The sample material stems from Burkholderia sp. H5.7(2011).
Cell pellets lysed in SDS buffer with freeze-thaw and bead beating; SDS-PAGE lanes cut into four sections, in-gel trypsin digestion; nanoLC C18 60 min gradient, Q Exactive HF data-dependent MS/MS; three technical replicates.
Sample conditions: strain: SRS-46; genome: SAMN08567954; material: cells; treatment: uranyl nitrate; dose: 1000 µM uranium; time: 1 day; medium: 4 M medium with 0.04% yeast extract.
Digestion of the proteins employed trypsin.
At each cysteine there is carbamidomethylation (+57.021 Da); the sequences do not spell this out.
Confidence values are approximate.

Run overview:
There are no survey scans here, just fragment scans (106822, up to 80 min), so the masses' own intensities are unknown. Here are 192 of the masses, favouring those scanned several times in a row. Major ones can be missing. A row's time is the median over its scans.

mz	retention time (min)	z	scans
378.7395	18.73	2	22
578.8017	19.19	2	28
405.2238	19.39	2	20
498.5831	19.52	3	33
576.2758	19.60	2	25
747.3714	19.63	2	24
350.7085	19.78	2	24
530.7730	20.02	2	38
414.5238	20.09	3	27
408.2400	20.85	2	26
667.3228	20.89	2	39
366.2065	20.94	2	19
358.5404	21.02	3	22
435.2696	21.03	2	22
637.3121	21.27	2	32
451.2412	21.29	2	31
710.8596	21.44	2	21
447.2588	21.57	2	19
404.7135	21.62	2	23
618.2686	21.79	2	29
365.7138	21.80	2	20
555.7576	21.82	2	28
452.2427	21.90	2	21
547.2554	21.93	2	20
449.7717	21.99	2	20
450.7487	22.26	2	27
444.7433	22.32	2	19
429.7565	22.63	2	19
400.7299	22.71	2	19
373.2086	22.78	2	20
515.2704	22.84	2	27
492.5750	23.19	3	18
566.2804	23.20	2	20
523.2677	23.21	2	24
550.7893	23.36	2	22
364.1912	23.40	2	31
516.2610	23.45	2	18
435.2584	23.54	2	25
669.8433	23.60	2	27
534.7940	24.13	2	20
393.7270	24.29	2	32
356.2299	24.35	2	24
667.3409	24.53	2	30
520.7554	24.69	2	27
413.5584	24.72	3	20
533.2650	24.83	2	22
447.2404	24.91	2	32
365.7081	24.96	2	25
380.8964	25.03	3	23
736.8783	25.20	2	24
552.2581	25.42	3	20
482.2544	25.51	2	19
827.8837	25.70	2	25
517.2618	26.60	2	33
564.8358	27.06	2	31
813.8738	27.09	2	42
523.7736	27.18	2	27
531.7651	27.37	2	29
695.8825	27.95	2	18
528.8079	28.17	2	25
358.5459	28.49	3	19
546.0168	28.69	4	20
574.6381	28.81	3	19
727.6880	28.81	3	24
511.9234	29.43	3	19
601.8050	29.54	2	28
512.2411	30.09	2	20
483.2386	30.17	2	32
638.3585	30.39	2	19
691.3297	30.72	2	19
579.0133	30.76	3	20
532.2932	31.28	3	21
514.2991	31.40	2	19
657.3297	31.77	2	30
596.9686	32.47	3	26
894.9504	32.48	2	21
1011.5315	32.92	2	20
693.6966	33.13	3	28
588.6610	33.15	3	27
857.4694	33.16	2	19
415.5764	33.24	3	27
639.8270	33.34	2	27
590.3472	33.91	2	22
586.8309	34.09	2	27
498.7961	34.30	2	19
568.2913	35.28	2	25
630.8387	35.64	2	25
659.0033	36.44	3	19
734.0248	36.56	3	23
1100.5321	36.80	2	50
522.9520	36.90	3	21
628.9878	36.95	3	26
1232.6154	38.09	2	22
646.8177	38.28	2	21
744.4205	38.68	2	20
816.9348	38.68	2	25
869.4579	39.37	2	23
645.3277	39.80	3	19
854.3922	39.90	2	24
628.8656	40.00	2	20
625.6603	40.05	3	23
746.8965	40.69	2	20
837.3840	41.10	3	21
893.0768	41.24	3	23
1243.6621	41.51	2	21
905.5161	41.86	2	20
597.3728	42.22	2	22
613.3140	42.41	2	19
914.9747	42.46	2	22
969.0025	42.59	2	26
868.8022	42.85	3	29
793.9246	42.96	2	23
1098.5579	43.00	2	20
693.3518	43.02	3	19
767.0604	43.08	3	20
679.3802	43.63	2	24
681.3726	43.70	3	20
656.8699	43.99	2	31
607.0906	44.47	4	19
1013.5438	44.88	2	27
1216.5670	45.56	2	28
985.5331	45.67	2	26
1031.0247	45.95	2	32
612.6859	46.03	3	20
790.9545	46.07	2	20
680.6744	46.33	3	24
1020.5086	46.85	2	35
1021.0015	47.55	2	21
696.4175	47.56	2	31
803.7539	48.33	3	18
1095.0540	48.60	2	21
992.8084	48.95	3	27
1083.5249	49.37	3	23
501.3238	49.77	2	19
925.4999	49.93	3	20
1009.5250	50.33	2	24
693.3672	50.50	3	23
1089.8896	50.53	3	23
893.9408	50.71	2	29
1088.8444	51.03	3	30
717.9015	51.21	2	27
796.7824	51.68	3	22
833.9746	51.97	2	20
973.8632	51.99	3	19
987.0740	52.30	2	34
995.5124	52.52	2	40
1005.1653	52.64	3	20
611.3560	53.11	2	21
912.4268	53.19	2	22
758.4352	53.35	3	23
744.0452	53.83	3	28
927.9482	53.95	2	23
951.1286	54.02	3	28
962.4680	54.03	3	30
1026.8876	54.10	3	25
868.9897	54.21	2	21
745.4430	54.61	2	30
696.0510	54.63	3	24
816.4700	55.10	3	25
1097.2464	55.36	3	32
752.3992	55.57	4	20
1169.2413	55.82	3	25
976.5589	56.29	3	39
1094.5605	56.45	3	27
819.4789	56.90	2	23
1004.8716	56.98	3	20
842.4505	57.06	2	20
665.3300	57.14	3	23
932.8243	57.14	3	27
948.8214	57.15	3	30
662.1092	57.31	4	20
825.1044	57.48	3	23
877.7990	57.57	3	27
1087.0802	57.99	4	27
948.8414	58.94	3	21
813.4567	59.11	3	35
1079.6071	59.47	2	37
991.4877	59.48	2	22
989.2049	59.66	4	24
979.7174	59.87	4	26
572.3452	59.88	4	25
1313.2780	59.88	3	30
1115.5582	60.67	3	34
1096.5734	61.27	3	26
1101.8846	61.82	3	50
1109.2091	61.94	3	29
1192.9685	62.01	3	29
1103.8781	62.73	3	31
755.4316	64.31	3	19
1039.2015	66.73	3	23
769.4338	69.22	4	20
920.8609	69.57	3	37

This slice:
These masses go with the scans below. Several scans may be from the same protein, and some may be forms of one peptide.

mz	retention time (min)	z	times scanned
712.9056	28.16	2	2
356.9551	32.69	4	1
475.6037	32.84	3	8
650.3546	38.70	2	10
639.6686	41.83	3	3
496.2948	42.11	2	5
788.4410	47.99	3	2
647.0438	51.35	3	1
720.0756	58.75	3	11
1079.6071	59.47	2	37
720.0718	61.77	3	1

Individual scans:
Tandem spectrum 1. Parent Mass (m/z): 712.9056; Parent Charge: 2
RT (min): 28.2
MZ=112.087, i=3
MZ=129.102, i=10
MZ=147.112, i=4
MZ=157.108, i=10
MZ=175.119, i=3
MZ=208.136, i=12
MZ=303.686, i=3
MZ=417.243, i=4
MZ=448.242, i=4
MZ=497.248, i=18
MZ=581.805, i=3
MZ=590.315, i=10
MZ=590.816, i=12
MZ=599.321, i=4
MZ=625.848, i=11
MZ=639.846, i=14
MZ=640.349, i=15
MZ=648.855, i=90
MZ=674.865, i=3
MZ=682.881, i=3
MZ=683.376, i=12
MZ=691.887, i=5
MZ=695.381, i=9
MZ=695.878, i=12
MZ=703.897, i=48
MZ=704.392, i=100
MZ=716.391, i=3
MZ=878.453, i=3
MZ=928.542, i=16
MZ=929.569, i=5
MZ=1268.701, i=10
Sequence: RPQDRIEIGNVK
P(correct): 99%
From: Aconitate hydratase (acnA, A0A117XV76, Burkholderia ubonensis)
Peak identities:
y1 +K: 147.11
y4 +GNV: 417.24
y8: 928.54
y11 +PQD: 1268.70
b4: 497.25
b7²⁺ +RIE: 448.24
b10²⁺ +IGN: 590.32
b11²⁺ +V: 639.85
y1-H2O: 129.10
y11-H2O²⁺: 625.85
b7-NH3: 878.45
b10-NH3²⁺: 581.81
precursor-H2O²⁺: 703.90
precursor-NH3²⁺: 704.39
Imm-R-NH3: 112.09
b10²⁺ M+1: 590.82
b11²⁺ M+1: 640.35

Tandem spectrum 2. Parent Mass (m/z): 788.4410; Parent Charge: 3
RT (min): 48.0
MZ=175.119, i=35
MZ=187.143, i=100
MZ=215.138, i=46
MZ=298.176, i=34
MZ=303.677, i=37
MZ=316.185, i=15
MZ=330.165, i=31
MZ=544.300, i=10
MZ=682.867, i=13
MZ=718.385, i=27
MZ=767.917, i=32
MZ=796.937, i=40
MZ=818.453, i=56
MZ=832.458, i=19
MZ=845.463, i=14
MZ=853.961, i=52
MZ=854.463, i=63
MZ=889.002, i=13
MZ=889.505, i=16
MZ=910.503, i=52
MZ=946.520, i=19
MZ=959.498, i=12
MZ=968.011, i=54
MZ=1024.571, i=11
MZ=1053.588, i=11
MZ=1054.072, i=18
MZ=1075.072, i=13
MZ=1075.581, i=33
Sequence: TLTLDLATVAPSLAGPK(carb)RPQDR
P(correct): 25%
Alternative assignments: something unlisted (prob. 75%)
From: Aconitate hydratase (acnA, A0A117XV76, Burkholderia ubonensis), if the peptide is right
Peak identities:
y1 +R: 175.12
y12²⁺: 682.87
y13²⁺ +A: 718.39
y14²⁺ +V: 767.92
y15²⁺ +T: 818.45
y16²⁺ +A: 853.96
y17²⁺ +L: 910.50
y18²⁺ +D: 968.01
y19²⁺ +L: 1024.57
y20²⁺ +T: 1075.07
b2 +TL: 215.14
b3 +T: 316.19
b5 +LD: 544.30
y16-NH3²⁺: 845.46
y18-NH3²⁺: 959.50
b3-H2O: 298.18
a2: 187.14
int(TLD): 330.17
y16²⁺ M+1: 854.46

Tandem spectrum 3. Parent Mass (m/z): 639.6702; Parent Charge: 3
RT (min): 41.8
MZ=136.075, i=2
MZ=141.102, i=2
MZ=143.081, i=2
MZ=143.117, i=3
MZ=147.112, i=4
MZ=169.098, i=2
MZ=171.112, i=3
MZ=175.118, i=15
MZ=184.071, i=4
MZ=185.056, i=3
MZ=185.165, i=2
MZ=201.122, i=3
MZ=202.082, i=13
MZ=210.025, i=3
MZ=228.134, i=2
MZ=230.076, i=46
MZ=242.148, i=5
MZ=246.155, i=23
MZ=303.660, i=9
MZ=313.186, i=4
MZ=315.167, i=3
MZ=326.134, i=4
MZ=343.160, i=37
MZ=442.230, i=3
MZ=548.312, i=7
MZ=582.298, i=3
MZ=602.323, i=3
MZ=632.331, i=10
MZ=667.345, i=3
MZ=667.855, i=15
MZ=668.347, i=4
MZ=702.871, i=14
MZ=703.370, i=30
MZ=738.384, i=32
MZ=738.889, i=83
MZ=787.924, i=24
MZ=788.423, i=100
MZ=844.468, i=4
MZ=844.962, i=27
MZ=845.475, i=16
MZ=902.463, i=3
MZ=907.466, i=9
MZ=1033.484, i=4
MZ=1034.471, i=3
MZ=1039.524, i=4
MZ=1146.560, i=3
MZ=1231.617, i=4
Sequence: NDIVAAAVLSGNRNFEAR
P(correct): 45%
Alternative assignments: NDLVAAAVLSGNRNFEAR (prob. 45%)
From: Aconitate hydratase (acnA, A0A117XV76, Burkholderia ubonensis)
Peak identities for the first candidate:
y1 +R: 175.12
y2 +A: 246.16
y10²⁺: 582.30
y12²⁺ +AV: 667.35
y13²⁺ +A: 702.87
y14²⁺ +A: 738.38
y15²⁺ +V: 787.92
y16²⁺ +I: 844.47
b2 +ND: 230.08
b3 +I: 343.16
b4 +V: 442.23
y9-NH3: 1033.48
y10-NH3: 1146.56
b3-NH3: 326.13
a2: 202.08
a3: 315.17
int(VAA): 242.15
int(VAAA): 313.19

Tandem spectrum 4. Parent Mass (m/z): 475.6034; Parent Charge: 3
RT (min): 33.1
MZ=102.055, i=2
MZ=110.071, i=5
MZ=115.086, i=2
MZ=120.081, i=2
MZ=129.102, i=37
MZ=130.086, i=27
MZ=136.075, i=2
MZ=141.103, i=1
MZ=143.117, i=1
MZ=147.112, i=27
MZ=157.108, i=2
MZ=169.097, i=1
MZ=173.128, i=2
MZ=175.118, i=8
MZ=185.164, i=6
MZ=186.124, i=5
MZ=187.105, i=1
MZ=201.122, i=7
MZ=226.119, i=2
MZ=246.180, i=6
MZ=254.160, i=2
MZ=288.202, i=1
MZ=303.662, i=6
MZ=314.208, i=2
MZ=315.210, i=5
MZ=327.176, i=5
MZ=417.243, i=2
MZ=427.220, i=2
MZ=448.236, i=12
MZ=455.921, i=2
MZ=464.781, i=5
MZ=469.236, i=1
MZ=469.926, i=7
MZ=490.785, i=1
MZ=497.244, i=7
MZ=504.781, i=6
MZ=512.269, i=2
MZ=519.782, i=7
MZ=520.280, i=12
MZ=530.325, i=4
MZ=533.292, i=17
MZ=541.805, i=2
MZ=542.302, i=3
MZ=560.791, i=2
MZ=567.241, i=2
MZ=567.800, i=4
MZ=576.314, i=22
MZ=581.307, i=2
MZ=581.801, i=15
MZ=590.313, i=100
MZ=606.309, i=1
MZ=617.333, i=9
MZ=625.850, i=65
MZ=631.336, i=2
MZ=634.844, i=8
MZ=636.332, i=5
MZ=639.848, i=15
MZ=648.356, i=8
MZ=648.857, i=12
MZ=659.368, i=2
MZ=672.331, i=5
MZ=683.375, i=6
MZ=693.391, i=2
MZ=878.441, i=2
Same neutral mass as scan 1, at another charge, but 5 min later. Recurring here: that scan's b4, b7²⁺, b10²⁺, b11²⁺, y1 and y4.
Sequence: RPQDRIEIGNVK
P(correct): 99%
From: Aconitate hydratase (acnA, A0A117XV76, Burkholderia ubonensis)
Peak identities:
y1 +K: 147.11
y2 +V: 246.18
y4 +GN: 417.24
y5 +I: 530.33
y6 +E: 659.37
y8²⁺ +RI: 464.78
y11²⁺ +PQD: 634.84
b2 +RP: 254.16
b4 +QD: 497.24
b5²⁺ +R: 327.18
b7²⁺ +IE: 448.24
b8²⁺ +I: 504.78
b9²⁺ +G: 533.29
b10²⁺ +N: 590.31
b11²⁺ +V: 639.85
y1-H2O: 129.10
y1-NH3: 130.09
y11-H2O²⁺: 625.85
b7-NH3: 878.44
b10-H2O²⁺: 581.31
b10-NH3²⁺: 581.80
b11-NH3²⁺: 631.34
precursor-NH3³⁺: 469.93
int(PQ): 226.12
Imm-E: 102.06

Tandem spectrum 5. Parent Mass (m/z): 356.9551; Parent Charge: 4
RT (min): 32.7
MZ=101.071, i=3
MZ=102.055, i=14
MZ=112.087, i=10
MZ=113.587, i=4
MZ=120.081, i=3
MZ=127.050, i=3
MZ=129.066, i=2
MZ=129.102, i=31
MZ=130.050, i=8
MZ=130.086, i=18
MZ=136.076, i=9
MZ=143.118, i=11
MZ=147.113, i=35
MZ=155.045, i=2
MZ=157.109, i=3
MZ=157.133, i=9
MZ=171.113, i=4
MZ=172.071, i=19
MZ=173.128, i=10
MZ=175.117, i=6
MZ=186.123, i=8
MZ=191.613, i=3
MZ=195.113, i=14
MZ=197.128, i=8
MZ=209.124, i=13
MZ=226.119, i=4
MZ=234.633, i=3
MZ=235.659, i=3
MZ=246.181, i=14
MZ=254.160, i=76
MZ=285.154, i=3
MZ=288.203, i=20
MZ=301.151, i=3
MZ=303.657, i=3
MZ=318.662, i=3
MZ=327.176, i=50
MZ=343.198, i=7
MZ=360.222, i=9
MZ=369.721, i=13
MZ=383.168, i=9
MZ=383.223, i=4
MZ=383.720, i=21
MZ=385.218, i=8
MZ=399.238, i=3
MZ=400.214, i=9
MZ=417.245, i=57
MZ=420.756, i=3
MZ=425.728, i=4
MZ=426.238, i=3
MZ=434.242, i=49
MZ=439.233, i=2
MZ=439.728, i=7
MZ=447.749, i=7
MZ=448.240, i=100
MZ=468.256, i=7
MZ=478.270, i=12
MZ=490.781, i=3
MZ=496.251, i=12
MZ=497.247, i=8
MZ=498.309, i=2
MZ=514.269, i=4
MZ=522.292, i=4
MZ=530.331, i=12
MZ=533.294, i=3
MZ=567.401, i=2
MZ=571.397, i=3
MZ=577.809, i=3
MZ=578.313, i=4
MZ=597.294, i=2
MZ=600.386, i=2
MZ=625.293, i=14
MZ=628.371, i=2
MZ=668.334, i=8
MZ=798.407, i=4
Same neutral mass as scan 4, in a different charge state and at about the same time. Shared peaks include scan 4's b4, b5²⁺, b7²⁺, b9²⁺, y1, y2, y4 and y5.
Sequence: RPQDRIEIGNVK
P(correct): 99%
From: Aconitate hydratase (acnA, A0A117XV76, Burkholderia ubonensis)
Peak identities:
y1 +K: 147.11
y2 +V: 246.18
y3 +N: 360.22
y4 +G: 417.25
y4²⁺: 209.12
y5 +I: 530.33
y9²⁺: 522.29
b2 +RP: 254.16
b3²⁺ +Q: 191.61
b4 +D: 497.25
b5²⁺ +R: 327.18
b6²⁺ +I: 383.72
b7²⁺ +E: 448.24
b9²⁺ +IG: 533.29
y1-H2O: 129.10
y1-NH3: 130.09
y3-NH3: 343.20
y4-NH3: 400.21
y10-NH3²⁺: 577.81
b5-NH3²⁺: 318.66
b7-H2O²⁺: 439.23
b7-NH3²⁺: 439.73
int(IG-CO): 143.12
int(IG): 171.11
int(GN): 172.07
int(PQ): 226.12
int(IGN): 285.15
int(DRI): 385.22
Imm-Q: 101.07
Imm-E: 102.06
Imm-R-NH3: 112.09
y10-NH3²⁺ M+1: 578.31

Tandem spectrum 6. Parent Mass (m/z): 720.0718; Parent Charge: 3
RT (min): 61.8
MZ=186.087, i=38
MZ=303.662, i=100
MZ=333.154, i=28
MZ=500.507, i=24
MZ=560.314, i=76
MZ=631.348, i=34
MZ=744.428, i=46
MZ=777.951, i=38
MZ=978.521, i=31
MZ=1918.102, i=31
Sequence: ANFLASPPLVVAYAIAGNITR
P(correct): 90%
From: Aconitate hydratase (acnA, A0A117XV76, Burkholderia ubonensis)
Peak identities:
y5: 560.31
y6 +A: 631.35
y7 +I: 744.43
y9 +YA: 978.52
y15²⁺: 777.95
b2 +AN: 186.09
b3 +F: 333.15

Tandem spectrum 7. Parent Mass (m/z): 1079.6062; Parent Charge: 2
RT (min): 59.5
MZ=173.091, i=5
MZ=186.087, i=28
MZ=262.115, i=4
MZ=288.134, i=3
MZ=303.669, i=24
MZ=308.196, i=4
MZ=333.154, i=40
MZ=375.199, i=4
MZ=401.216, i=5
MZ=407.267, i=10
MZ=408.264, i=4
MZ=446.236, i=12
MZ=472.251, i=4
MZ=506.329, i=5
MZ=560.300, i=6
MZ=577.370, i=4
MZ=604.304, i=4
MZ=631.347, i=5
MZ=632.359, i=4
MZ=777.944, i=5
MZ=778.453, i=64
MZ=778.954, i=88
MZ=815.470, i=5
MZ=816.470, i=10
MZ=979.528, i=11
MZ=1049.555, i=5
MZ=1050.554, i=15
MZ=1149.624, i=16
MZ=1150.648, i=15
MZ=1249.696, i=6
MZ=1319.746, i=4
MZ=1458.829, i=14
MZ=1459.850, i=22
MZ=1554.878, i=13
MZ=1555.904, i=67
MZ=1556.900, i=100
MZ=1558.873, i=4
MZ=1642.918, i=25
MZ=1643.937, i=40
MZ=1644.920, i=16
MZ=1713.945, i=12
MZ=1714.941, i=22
The same neutral mass as scan 6, at another charge, but 2 min earlier. Shared peaks include that scan's b2, b3, y5, y6 and y15²⁺.
Sequence: ANFLASPPLVVAYAIAGNITR
P(correct): 90%
From: Aconitate hydratase (acnA, A0A117XV76, Burkholderia ubonensis)
Peak identities:
y5: 560.30
y6 +A: 631.35
y8 +AI: 815.47
y10 +AY: 1049.56
y15: 1554.88
y15²⁺: 777.94
b2 +AN: 186.09
b3 +F: 333.15
b4 +L: 446.24
b6 +AS: 604.30

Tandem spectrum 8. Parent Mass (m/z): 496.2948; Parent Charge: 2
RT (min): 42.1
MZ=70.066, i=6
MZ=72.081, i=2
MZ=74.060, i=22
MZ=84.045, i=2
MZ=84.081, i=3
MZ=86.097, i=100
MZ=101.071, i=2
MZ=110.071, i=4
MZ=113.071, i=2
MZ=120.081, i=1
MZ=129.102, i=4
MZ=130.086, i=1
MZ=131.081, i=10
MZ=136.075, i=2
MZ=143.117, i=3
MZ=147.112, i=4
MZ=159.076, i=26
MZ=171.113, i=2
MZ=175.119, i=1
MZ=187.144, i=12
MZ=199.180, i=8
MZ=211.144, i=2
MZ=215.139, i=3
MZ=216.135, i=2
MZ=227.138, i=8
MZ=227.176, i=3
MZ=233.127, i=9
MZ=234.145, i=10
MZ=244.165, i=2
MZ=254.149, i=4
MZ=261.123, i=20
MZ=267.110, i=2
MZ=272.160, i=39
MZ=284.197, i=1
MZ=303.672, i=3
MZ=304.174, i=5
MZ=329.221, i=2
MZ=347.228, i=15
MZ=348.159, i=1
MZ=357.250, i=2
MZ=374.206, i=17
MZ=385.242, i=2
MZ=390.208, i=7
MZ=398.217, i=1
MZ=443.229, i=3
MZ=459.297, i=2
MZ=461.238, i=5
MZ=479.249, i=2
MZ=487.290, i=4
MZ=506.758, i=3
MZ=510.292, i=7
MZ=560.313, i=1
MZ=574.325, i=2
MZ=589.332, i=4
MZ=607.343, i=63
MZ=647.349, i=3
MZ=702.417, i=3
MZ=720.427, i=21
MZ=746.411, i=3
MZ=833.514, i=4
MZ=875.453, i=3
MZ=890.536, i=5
Sequence: TGLLPYLSK
P(correct): 99%
From: Aconitate hydratase (acnA, A0A117XV76, Burkholderia ubonensis)
Peak identities:
y1 +K: 147.11
y2 +S: 234.15
y3 +L: 347.23
y4 +Y: 510.29
y5 +P: 607.34
y5²⁺: 304.17
y6 +L: 720.43
y7 +L: 833.51
y8 +G: 890.54
b2 +TG: 159.08
b3 +L: 272.16
b4 +L: 385.24
y1-H2O: 129.10
y1-NH3: 130.09
y2-H2O: 216.14
y3-H2O: 329.22
y5-H2O: 589.33
y6-H2O: 702.42
b3-H2O: 254.15
a1: 74.06
a2: 131.08
a3: 244.17
a4: 357.25
precursor-H2O²⁺: 487.29
int(GL-CO): 143.12
int(GL): 171.11
int(LL-CO): 199.18
int(LP): 211.14
int(LL): 227.18
int(PY-CO): 233.13
int(PY): 261.12
int(GLL): 284.20
int(LPY): 374.21
int(PYLS): 461.24
Imm-P: 70.07
Imm-K-NH3: 84.08
Imm-L/I: 86.10
Imm-Y: 136.08

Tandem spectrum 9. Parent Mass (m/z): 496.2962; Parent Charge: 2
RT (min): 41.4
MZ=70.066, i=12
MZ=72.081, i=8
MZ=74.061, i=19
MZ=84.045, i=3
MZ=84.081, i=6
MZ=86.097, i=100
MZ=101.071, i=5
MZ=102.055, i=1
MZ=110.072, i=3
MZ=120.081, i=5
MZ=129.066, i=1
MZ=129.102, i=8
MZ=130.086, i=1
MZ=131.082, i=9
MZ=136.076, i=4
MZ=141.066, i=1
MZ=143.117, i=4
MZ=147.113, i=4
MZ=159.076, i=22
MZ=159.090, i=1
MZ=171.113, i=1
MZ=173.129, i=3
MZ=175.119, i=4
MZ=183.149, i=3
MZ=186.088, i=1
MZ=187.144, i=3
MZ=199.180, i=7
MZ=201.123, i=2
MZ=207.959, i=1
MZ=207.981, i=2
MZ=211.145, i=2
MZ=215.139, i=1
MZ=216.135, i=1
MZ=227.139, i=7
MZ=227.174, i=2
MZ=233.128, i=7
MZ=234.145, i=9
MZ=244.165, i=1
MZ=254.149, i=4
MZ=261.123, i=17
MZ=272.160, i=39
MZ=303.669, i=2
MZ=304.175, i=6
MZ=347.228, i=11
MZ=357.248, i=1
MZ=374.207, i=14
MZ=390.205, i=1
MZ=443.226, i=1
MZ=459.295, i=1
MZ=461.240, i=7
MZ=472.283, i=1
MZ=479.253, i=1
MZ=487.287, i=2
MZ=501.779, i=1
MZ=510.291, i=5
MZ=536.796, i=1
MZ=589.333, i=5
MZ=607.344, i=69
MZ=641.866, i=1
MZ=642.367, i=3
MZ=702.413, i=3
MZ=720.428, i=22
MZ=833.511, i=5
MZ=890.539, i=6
The same precursor as scan 8. Shared peaks include that scan's y2, y3, y4, y5, y5²⁺, y6, y7 and y8.
Sequence: TGLLPYLSK
P(correct): 99%
From: Aconitate hydratase (acnA, A0A117XV76, Burkholderia ubonensis)
Peak identities:
y1 +K: 147.11
y2 +S: 234.15
y3 +L: 347.23
y4 +Y: 510.29
y5 +P: 607.34
y5²⁺: 304.18
y6 +L: 720.43
y7 +L: 833.51
y8 +G: 890.54
b2 +TG: 159.08
b3 +L: 272.16
y1-H2O: 129.10
y1-NH3: 130.09
y2-H2O: 216.14
y5-H2O: 589.33
y6-H2O: 702.41
b2-H2O: 141.07
b3-H2O: 254.15
a1: 74.06
a2: 131.08
a3: 244.17
precursor-H2O²⁺: 487.29
int(GL-CO): 143.12
int(GL): 171.11
int(LS-CO): 173.13
int(LP-CO): 183.15
int(LL-CO): 199.18
int(LS): 201.12
int(LP): 211.15
int(LL): 227.17
int(PY-CO): 233.13
int(PY): 261.12
int(LPY): 374.21
int(PYLS): 461.24
Imm-P: 70.07
Imm-K-NH3: 84.08
Imm-L/I: 86.10
Imm-Y: 136.08

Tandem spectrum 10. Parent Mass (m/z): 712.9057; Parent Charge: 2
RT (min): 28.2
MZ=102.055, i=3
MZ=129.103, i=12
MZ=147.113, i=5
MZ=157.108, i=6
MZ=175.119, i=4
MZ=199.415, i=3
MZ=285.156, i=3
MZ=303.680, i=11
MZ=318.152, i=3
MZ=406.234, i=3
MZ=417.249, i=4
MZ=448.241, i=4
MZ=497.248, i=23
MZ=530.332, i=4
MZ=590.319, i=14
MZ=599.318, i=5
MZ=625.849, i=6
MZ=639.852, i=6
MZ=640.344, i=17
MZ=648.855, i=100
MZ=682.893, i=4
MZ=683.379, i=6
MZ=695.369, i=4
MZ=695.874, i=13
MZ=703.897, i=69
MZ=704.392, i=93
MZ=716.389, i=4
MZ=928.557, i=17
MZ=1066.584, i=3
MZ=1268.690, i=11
Same precursor as scan 1 and at about the same time. The peaks in common include scan 1's b4, b7²⁺, b10²⁺, b11²⁺, y1, y4, y8 and y11.
Sequence: RPQDRIEIGNVK
P(correct): 99%
From: Aconitate hydratase (acnA, A0A117XV76, Burkholderia ubonensis)
Peak identities:
y1 +K: 147.11
y4 +GNV: 417.25
y5 +I: 530.33
y8 +RIE: 928.56
y11 +PQD: 1268.69
b4: 497.25
b7²⁺ +RIE: 448.24
b10²⁺ +IGN: 590.32
b11²⁺ +V: 639.85
y1-H2O: 129.10
y11-H2O²⁺: 625.85
precursor-H2O²⁺: 703.90
precursor-NH3²⁺: 704.39
int(IGN): 285.16
Imm-E: 102.06

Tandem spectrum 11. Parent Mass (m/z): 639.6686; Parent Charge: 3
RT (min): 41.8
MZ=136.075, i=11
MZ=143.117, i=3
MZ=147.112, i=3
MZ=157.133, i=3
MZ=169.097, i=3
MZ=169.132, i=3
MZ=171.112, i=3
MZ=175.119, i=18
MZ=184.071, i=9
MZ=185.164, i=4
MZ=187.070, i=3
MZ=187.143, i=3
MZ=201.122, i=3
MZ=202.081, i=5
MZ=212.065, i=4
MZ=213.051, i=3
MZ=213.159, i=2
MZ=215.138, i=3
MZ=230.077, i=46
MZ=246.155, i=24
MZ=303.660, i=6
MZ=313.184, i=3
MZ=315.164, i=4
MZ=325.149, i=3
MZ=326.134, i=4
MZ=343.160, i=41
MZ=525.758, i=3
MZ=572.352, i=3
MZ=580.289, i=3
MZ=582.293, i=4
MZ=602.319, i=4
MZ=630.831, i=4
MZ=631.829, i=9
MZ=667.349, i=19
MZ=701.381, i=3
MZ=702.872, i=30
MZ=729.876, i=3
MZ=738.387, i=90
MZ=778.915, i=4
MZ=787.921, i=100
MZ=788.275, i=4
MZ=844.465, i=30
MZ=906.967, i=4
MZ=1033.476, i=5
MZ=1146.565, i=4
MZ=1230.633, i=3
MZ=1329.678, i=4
Sequence: NDIVAAAVLSGNRNFEAR
P(correct): 50%
Alternative assignments: NDLVAAAVLSGNRNFEAR (prob. 50%)
From: Aconitate hydratase (acnA, A0A117XV76, Burkholderia ubonensis)
Peak identities for the first candidate:
y1 +R: 175.12
y2 +A: 246.16
y9²⁺: 525.76
y10²⁺ +L: 582.29
y11²⁺ +V: 631.83
y12²⁺ +A: 667.35
y13²⁺ +A: 702.87
y14²⁺ +A: 738.39
y15²⁺ +V: 787.92
y16²⁺ +I: 844.47
b2 +ND: 230.08
b3 +I: 343.16
y9-NH3: 1033.48
y10-NH3: 1146.57
y14-NH3²⁺: 729.88
y15-H2O²⁺: 778.92
b2-H2O: 212.07
b2-NH3: 213.05
b3-H2O: 325.15
b3-NH3: 326.13
a2: 202.08
a3: 315.16
int(VA-CO): 143.12
int(VA): 171.11
int(IV-CO): 185.16
int(LS): 201.12
int(IV): 213.16
int(VAAA): 313.18

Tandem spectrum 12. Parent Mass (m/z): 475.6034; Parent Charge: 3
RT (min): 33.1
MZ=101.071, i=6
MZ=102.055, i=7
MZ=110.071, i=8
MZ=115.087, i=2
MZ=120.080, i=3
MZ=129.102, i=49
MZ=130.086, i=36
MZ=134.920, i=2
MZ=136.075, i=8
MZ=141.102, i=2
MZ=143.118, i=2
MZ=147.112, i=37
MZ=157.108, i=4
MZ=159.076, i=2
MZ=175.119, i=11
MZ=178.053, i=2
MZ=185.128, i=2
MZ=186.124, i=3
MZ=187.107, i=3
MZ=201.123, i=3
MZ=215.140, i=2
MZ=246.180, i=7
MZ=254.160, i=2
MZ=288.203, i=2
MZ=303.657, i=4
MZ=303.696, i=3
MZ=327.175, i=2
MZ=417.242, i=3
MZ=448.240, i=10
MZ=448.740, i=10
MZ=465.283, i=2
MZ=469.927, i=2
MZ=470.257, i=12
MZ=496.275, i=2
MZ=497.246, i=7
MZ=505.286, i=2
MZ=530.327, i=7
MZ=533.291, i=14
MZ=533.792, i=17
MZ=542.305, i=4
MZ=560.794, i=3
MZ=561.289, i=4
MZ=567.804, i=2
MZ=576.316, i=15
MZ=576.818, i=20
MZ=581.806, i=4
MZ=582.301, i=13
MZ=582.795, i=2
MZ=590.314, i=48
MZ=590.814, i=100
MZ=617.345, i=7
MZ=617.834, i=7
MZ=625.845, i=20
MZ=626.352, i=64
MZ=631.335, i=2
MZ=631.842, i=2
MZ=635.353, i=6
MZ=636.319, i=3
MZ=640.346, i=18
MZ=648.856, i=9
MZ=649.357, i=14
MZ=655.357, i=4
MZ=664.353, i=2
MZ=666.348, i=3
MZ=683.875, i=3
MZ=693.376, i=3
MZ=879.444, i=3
Same precursor as scan 4 and at about the same time. Shared peaks include that scan's b5²⁺, b7²⁺, b9²⁺, b10²⁺, y1, y2, y4 and y5.
Sequence: RPQDRIEIGNVK
P(correct): 99%
From: Aconitate hydratase (acnA, A0A117XV76, Burkholderia ubonensis)
Peak identities:
y1 +K: 147.11
y2 +V: 246.18
y4 +GN: 417.24
y5 +I: 530.33
b2 +RP: 254.16
b4 +QD: 497.25
b5²⁺ +R: 327.18
b7²⁺ +IE: 448.24
b9²⁺ +IG: 533.29
b10²⁺ +N: 590.31
y1-H2O: 129.10
y1-NH3: 130.09
y11-H2O²⁺: 625.85
b5-NH3: 636.32
b11-NH3²⁺: 631.34
precursor-NH3³⁺: 469.93
Imm-Q: 101.07
Imm-E: 102.06
b7²⁺ M+1: 448.74
b9²⁺ M+1: 533.79
b11-NH3²⁺ M+1: 631.84

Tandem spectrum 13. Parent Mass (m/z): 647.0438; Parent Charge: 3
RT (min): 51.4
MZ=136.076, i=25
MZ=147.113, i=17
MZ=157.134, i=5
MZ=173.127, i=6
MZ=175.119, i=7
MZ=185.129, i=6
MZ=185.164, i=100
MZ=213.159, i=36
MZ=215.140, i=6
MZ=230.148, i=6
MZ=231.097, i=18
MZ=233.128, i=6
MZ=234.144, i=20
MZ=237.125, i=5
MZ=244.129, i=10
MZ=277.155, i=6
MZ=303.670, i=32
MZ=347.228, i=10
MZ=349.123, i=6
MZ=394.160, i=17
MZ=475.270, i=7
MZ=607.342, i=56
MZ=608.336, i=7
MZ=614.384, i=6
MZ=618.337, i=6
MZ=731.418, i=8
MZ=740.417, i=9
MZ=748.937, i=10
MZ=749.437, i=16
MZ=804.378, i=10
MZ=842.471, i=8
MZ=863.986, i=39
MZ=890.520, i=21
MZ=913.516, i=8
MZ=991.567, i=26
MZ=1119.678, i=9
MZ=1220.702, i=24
Relative to scan 9, this peptide measures about 947.53 Da heavier. Recurring here: scan 9's y1, y2, y3 and y5.
Sequence: IVTEYLTKTGLLPYLSK
P(correct): 99%
From: Aconitate hydratase (acnA, A0A117XV76, Burkholderia ubonensis)
Peak identities:
y1 +K: 147.11
y2 +S: 234.14
y3 +L: 347.23
y5 +PY: 607.34
y10: 1119.68
y13²⁺ +YLT: 748.94
y15²⁺ +TE: 863.99
y16²⁺ +V: 913.52
b2 +IV: 213.16
y13-NH3²⁺: 740.42
a2: 185.16
int(LT): 215.14
int(TK): 230.15
int(TE): 231.10
int(YL): 277.16
int(TEY): 394.16
Imm-Y: 136.08
y13²⁺ M+1: 749.44

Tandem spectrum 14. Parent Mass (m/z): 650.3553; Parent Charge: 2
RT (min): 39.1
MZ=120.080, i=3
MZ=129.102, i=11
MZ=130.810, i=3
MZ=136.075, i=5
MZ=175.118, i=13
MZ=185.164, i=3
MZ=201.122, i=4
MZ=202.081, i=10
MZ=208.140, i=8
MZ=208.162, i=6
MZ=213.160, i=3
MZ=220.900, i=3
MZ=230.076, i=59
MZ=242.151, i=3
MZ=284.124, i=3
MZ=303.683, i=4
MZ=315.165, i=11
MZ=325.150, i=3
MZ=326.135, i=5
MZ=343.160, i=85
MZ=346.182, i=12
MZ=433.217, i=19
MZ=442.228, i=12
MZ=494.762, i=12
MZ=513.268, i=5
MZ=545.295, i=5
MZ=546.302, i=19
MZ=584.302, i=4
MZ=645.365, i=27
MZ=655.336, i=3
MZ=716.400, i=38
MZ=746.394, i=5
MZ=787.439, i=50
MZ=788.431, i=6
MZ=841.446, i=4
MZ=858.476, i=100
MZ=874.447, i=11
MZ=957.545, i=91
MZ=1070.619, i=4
Sequence: NDIVAAAVLSGNR
P(correct): 50%
Alternative assignments: NDLVAAAVLSGNR (prob. 50%)
From: Aconitate hydratase (acnA, A0A117XV76, Burkholderia ubonensis)
Peak identities for the first candidate:
y1 +R: 175.12
y3 +GN: 346.18
y4 +S: 433.22
y5 +L: 546.30
y6 +V: 645.37
y7 +A: 716.40
y8 +A: 787.44
y9 +A: 858.48
y10 +V: 957.55
y11 +I: 1070.62
b2 +ND: 230.08
b3 +I: 343.16
b4 +V: 442.23
b5 +A: 513.27
b6 +A: 584.30
b7 +A: 655.34
y9-NH3: 841.45
b3-H2O: 325.15
b3-NH3: 326.14
a2: 202.08
a3: 315.17
int(IV-CO): 185.16
int(LS): 201.12
int(IV): 213.16
int(VAA): 242.15

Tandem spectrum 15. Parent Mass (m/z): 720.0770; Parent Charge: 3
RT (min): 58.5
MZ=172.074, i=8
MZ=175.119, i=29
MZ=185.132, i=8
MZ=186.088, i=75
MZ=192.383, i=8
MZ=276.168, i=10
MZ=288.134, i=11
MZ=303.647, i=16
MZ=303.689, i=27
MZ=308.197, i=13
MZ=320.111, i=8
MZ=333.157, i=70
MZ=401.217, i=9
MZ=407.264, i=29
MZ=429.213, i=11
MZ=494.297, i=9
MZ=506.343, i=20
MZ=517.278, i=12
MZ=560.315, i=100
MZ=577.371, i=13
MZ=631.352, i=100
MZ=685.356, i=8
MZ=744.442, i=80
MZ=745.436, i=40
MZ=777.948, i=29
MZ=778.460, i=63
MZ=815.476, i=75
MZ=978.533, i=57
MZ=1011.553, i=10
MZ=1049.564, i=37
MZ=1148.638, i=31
The same neutral mass as scan 7, at another charge. Shared peaks include that scan's b2, b3, y6, y8, y10 and y15²⁺.
Sequence: ANFLASPPLVVAYAIAGNITR
P(correct): 99%
From: Aconitate hydratase (acnA, A0A117XV76, Burkholderia ubonensis)
Peak identities:
y1 +R: 175.12
y2 +T: 276.17
y5 +GNI: 560.32
y6 +A: 631.35
y7 +I: 744.44
y8 +A: 815.48
y9 +Y: 978.53
y10 +A: 1049.56
y11 +V: 1148.64
y15²⁺: 777.95
b2 +AN: 186.09
b3 +F: 333.16
b5 +LA: 517.28
b4-NH3: 429.21
int(GN): 172.07
int(PPL): 308.20
int(PPLV): 407.26
int(PPLVVA): 577.37

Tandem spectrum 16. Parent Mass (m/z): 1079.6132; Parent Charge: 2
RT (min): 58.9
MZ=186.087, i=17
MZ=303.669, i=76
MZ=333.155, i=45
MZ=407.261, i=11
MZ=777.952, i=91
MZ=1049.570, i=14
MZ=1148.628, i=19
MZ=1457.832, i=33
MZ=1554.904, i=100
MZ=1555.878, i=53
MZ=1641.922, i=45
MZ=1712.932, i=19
The same neutral mass as scan 15, at another charge and at about the same time. Shared peaks include scan 15's b2, b3, y10, y11 and y15²⁺.
Sequence: ANFLASPPLVVAYAIAGNITR
P(correct): 90%
From: Aconitate hydratase (acnA, A0A117XV76, Burkholderia ubonensis)
Peak identities:
y10: 1049.57
y11 +V: 1148.63
y14 +PLV: 1457.83
y15 +P: 1554.90
y15²⁺: 777.95
y16 +S: 1641.92
b2 +AN: 186.09
b3 +F: 333.16
int(PPLV): 407.26

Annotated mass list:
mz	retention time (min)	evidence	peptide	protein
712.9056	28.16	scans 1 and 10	RPQDRIEIGNVK	acnA
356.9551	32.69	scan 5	RPQDRIEIGNVK	acnA
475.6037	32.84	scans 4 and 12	RPQDRIEIGNVK	acnA
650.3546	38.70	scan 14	NDIVAAAVLSGNR (I or L uncertain)	acnA
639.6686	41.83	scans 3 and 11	NDIVAAAVLSGNRNFEAR (I or L uncertain)	acnA
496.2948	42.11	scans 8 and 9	TGLLPYLSK	acnA
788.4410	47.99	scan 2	TLTLDLATVAPSLAGPK(carb)RPQDR (only a guess)	acnA, if the peptide is right
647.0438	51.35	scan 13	IVTEYLTKTGLLPYLSK	acnA
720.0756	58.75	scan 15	ANFLASPPLVVAYAIAGNITR	acnA
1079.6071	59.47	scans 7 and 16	ANFLASPPLVVAYAIAGNITR	acnA
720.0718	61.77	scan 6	ANFLASPPLVVAYAIAGNITR	acnA

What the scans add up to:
- Scans 1, 3, 4, 5, 6, 7, 8, 9, 10, 11, 12, 13, 14, 15 and 16: 6 peptides of Aconitate hydratase (acnA, A0A117XV76, Burkholderia ubonensis). These scans cover residues 380-391, 479-495, 526-543 and 550-570 of its 905 residues. Scan 2 may belong here too.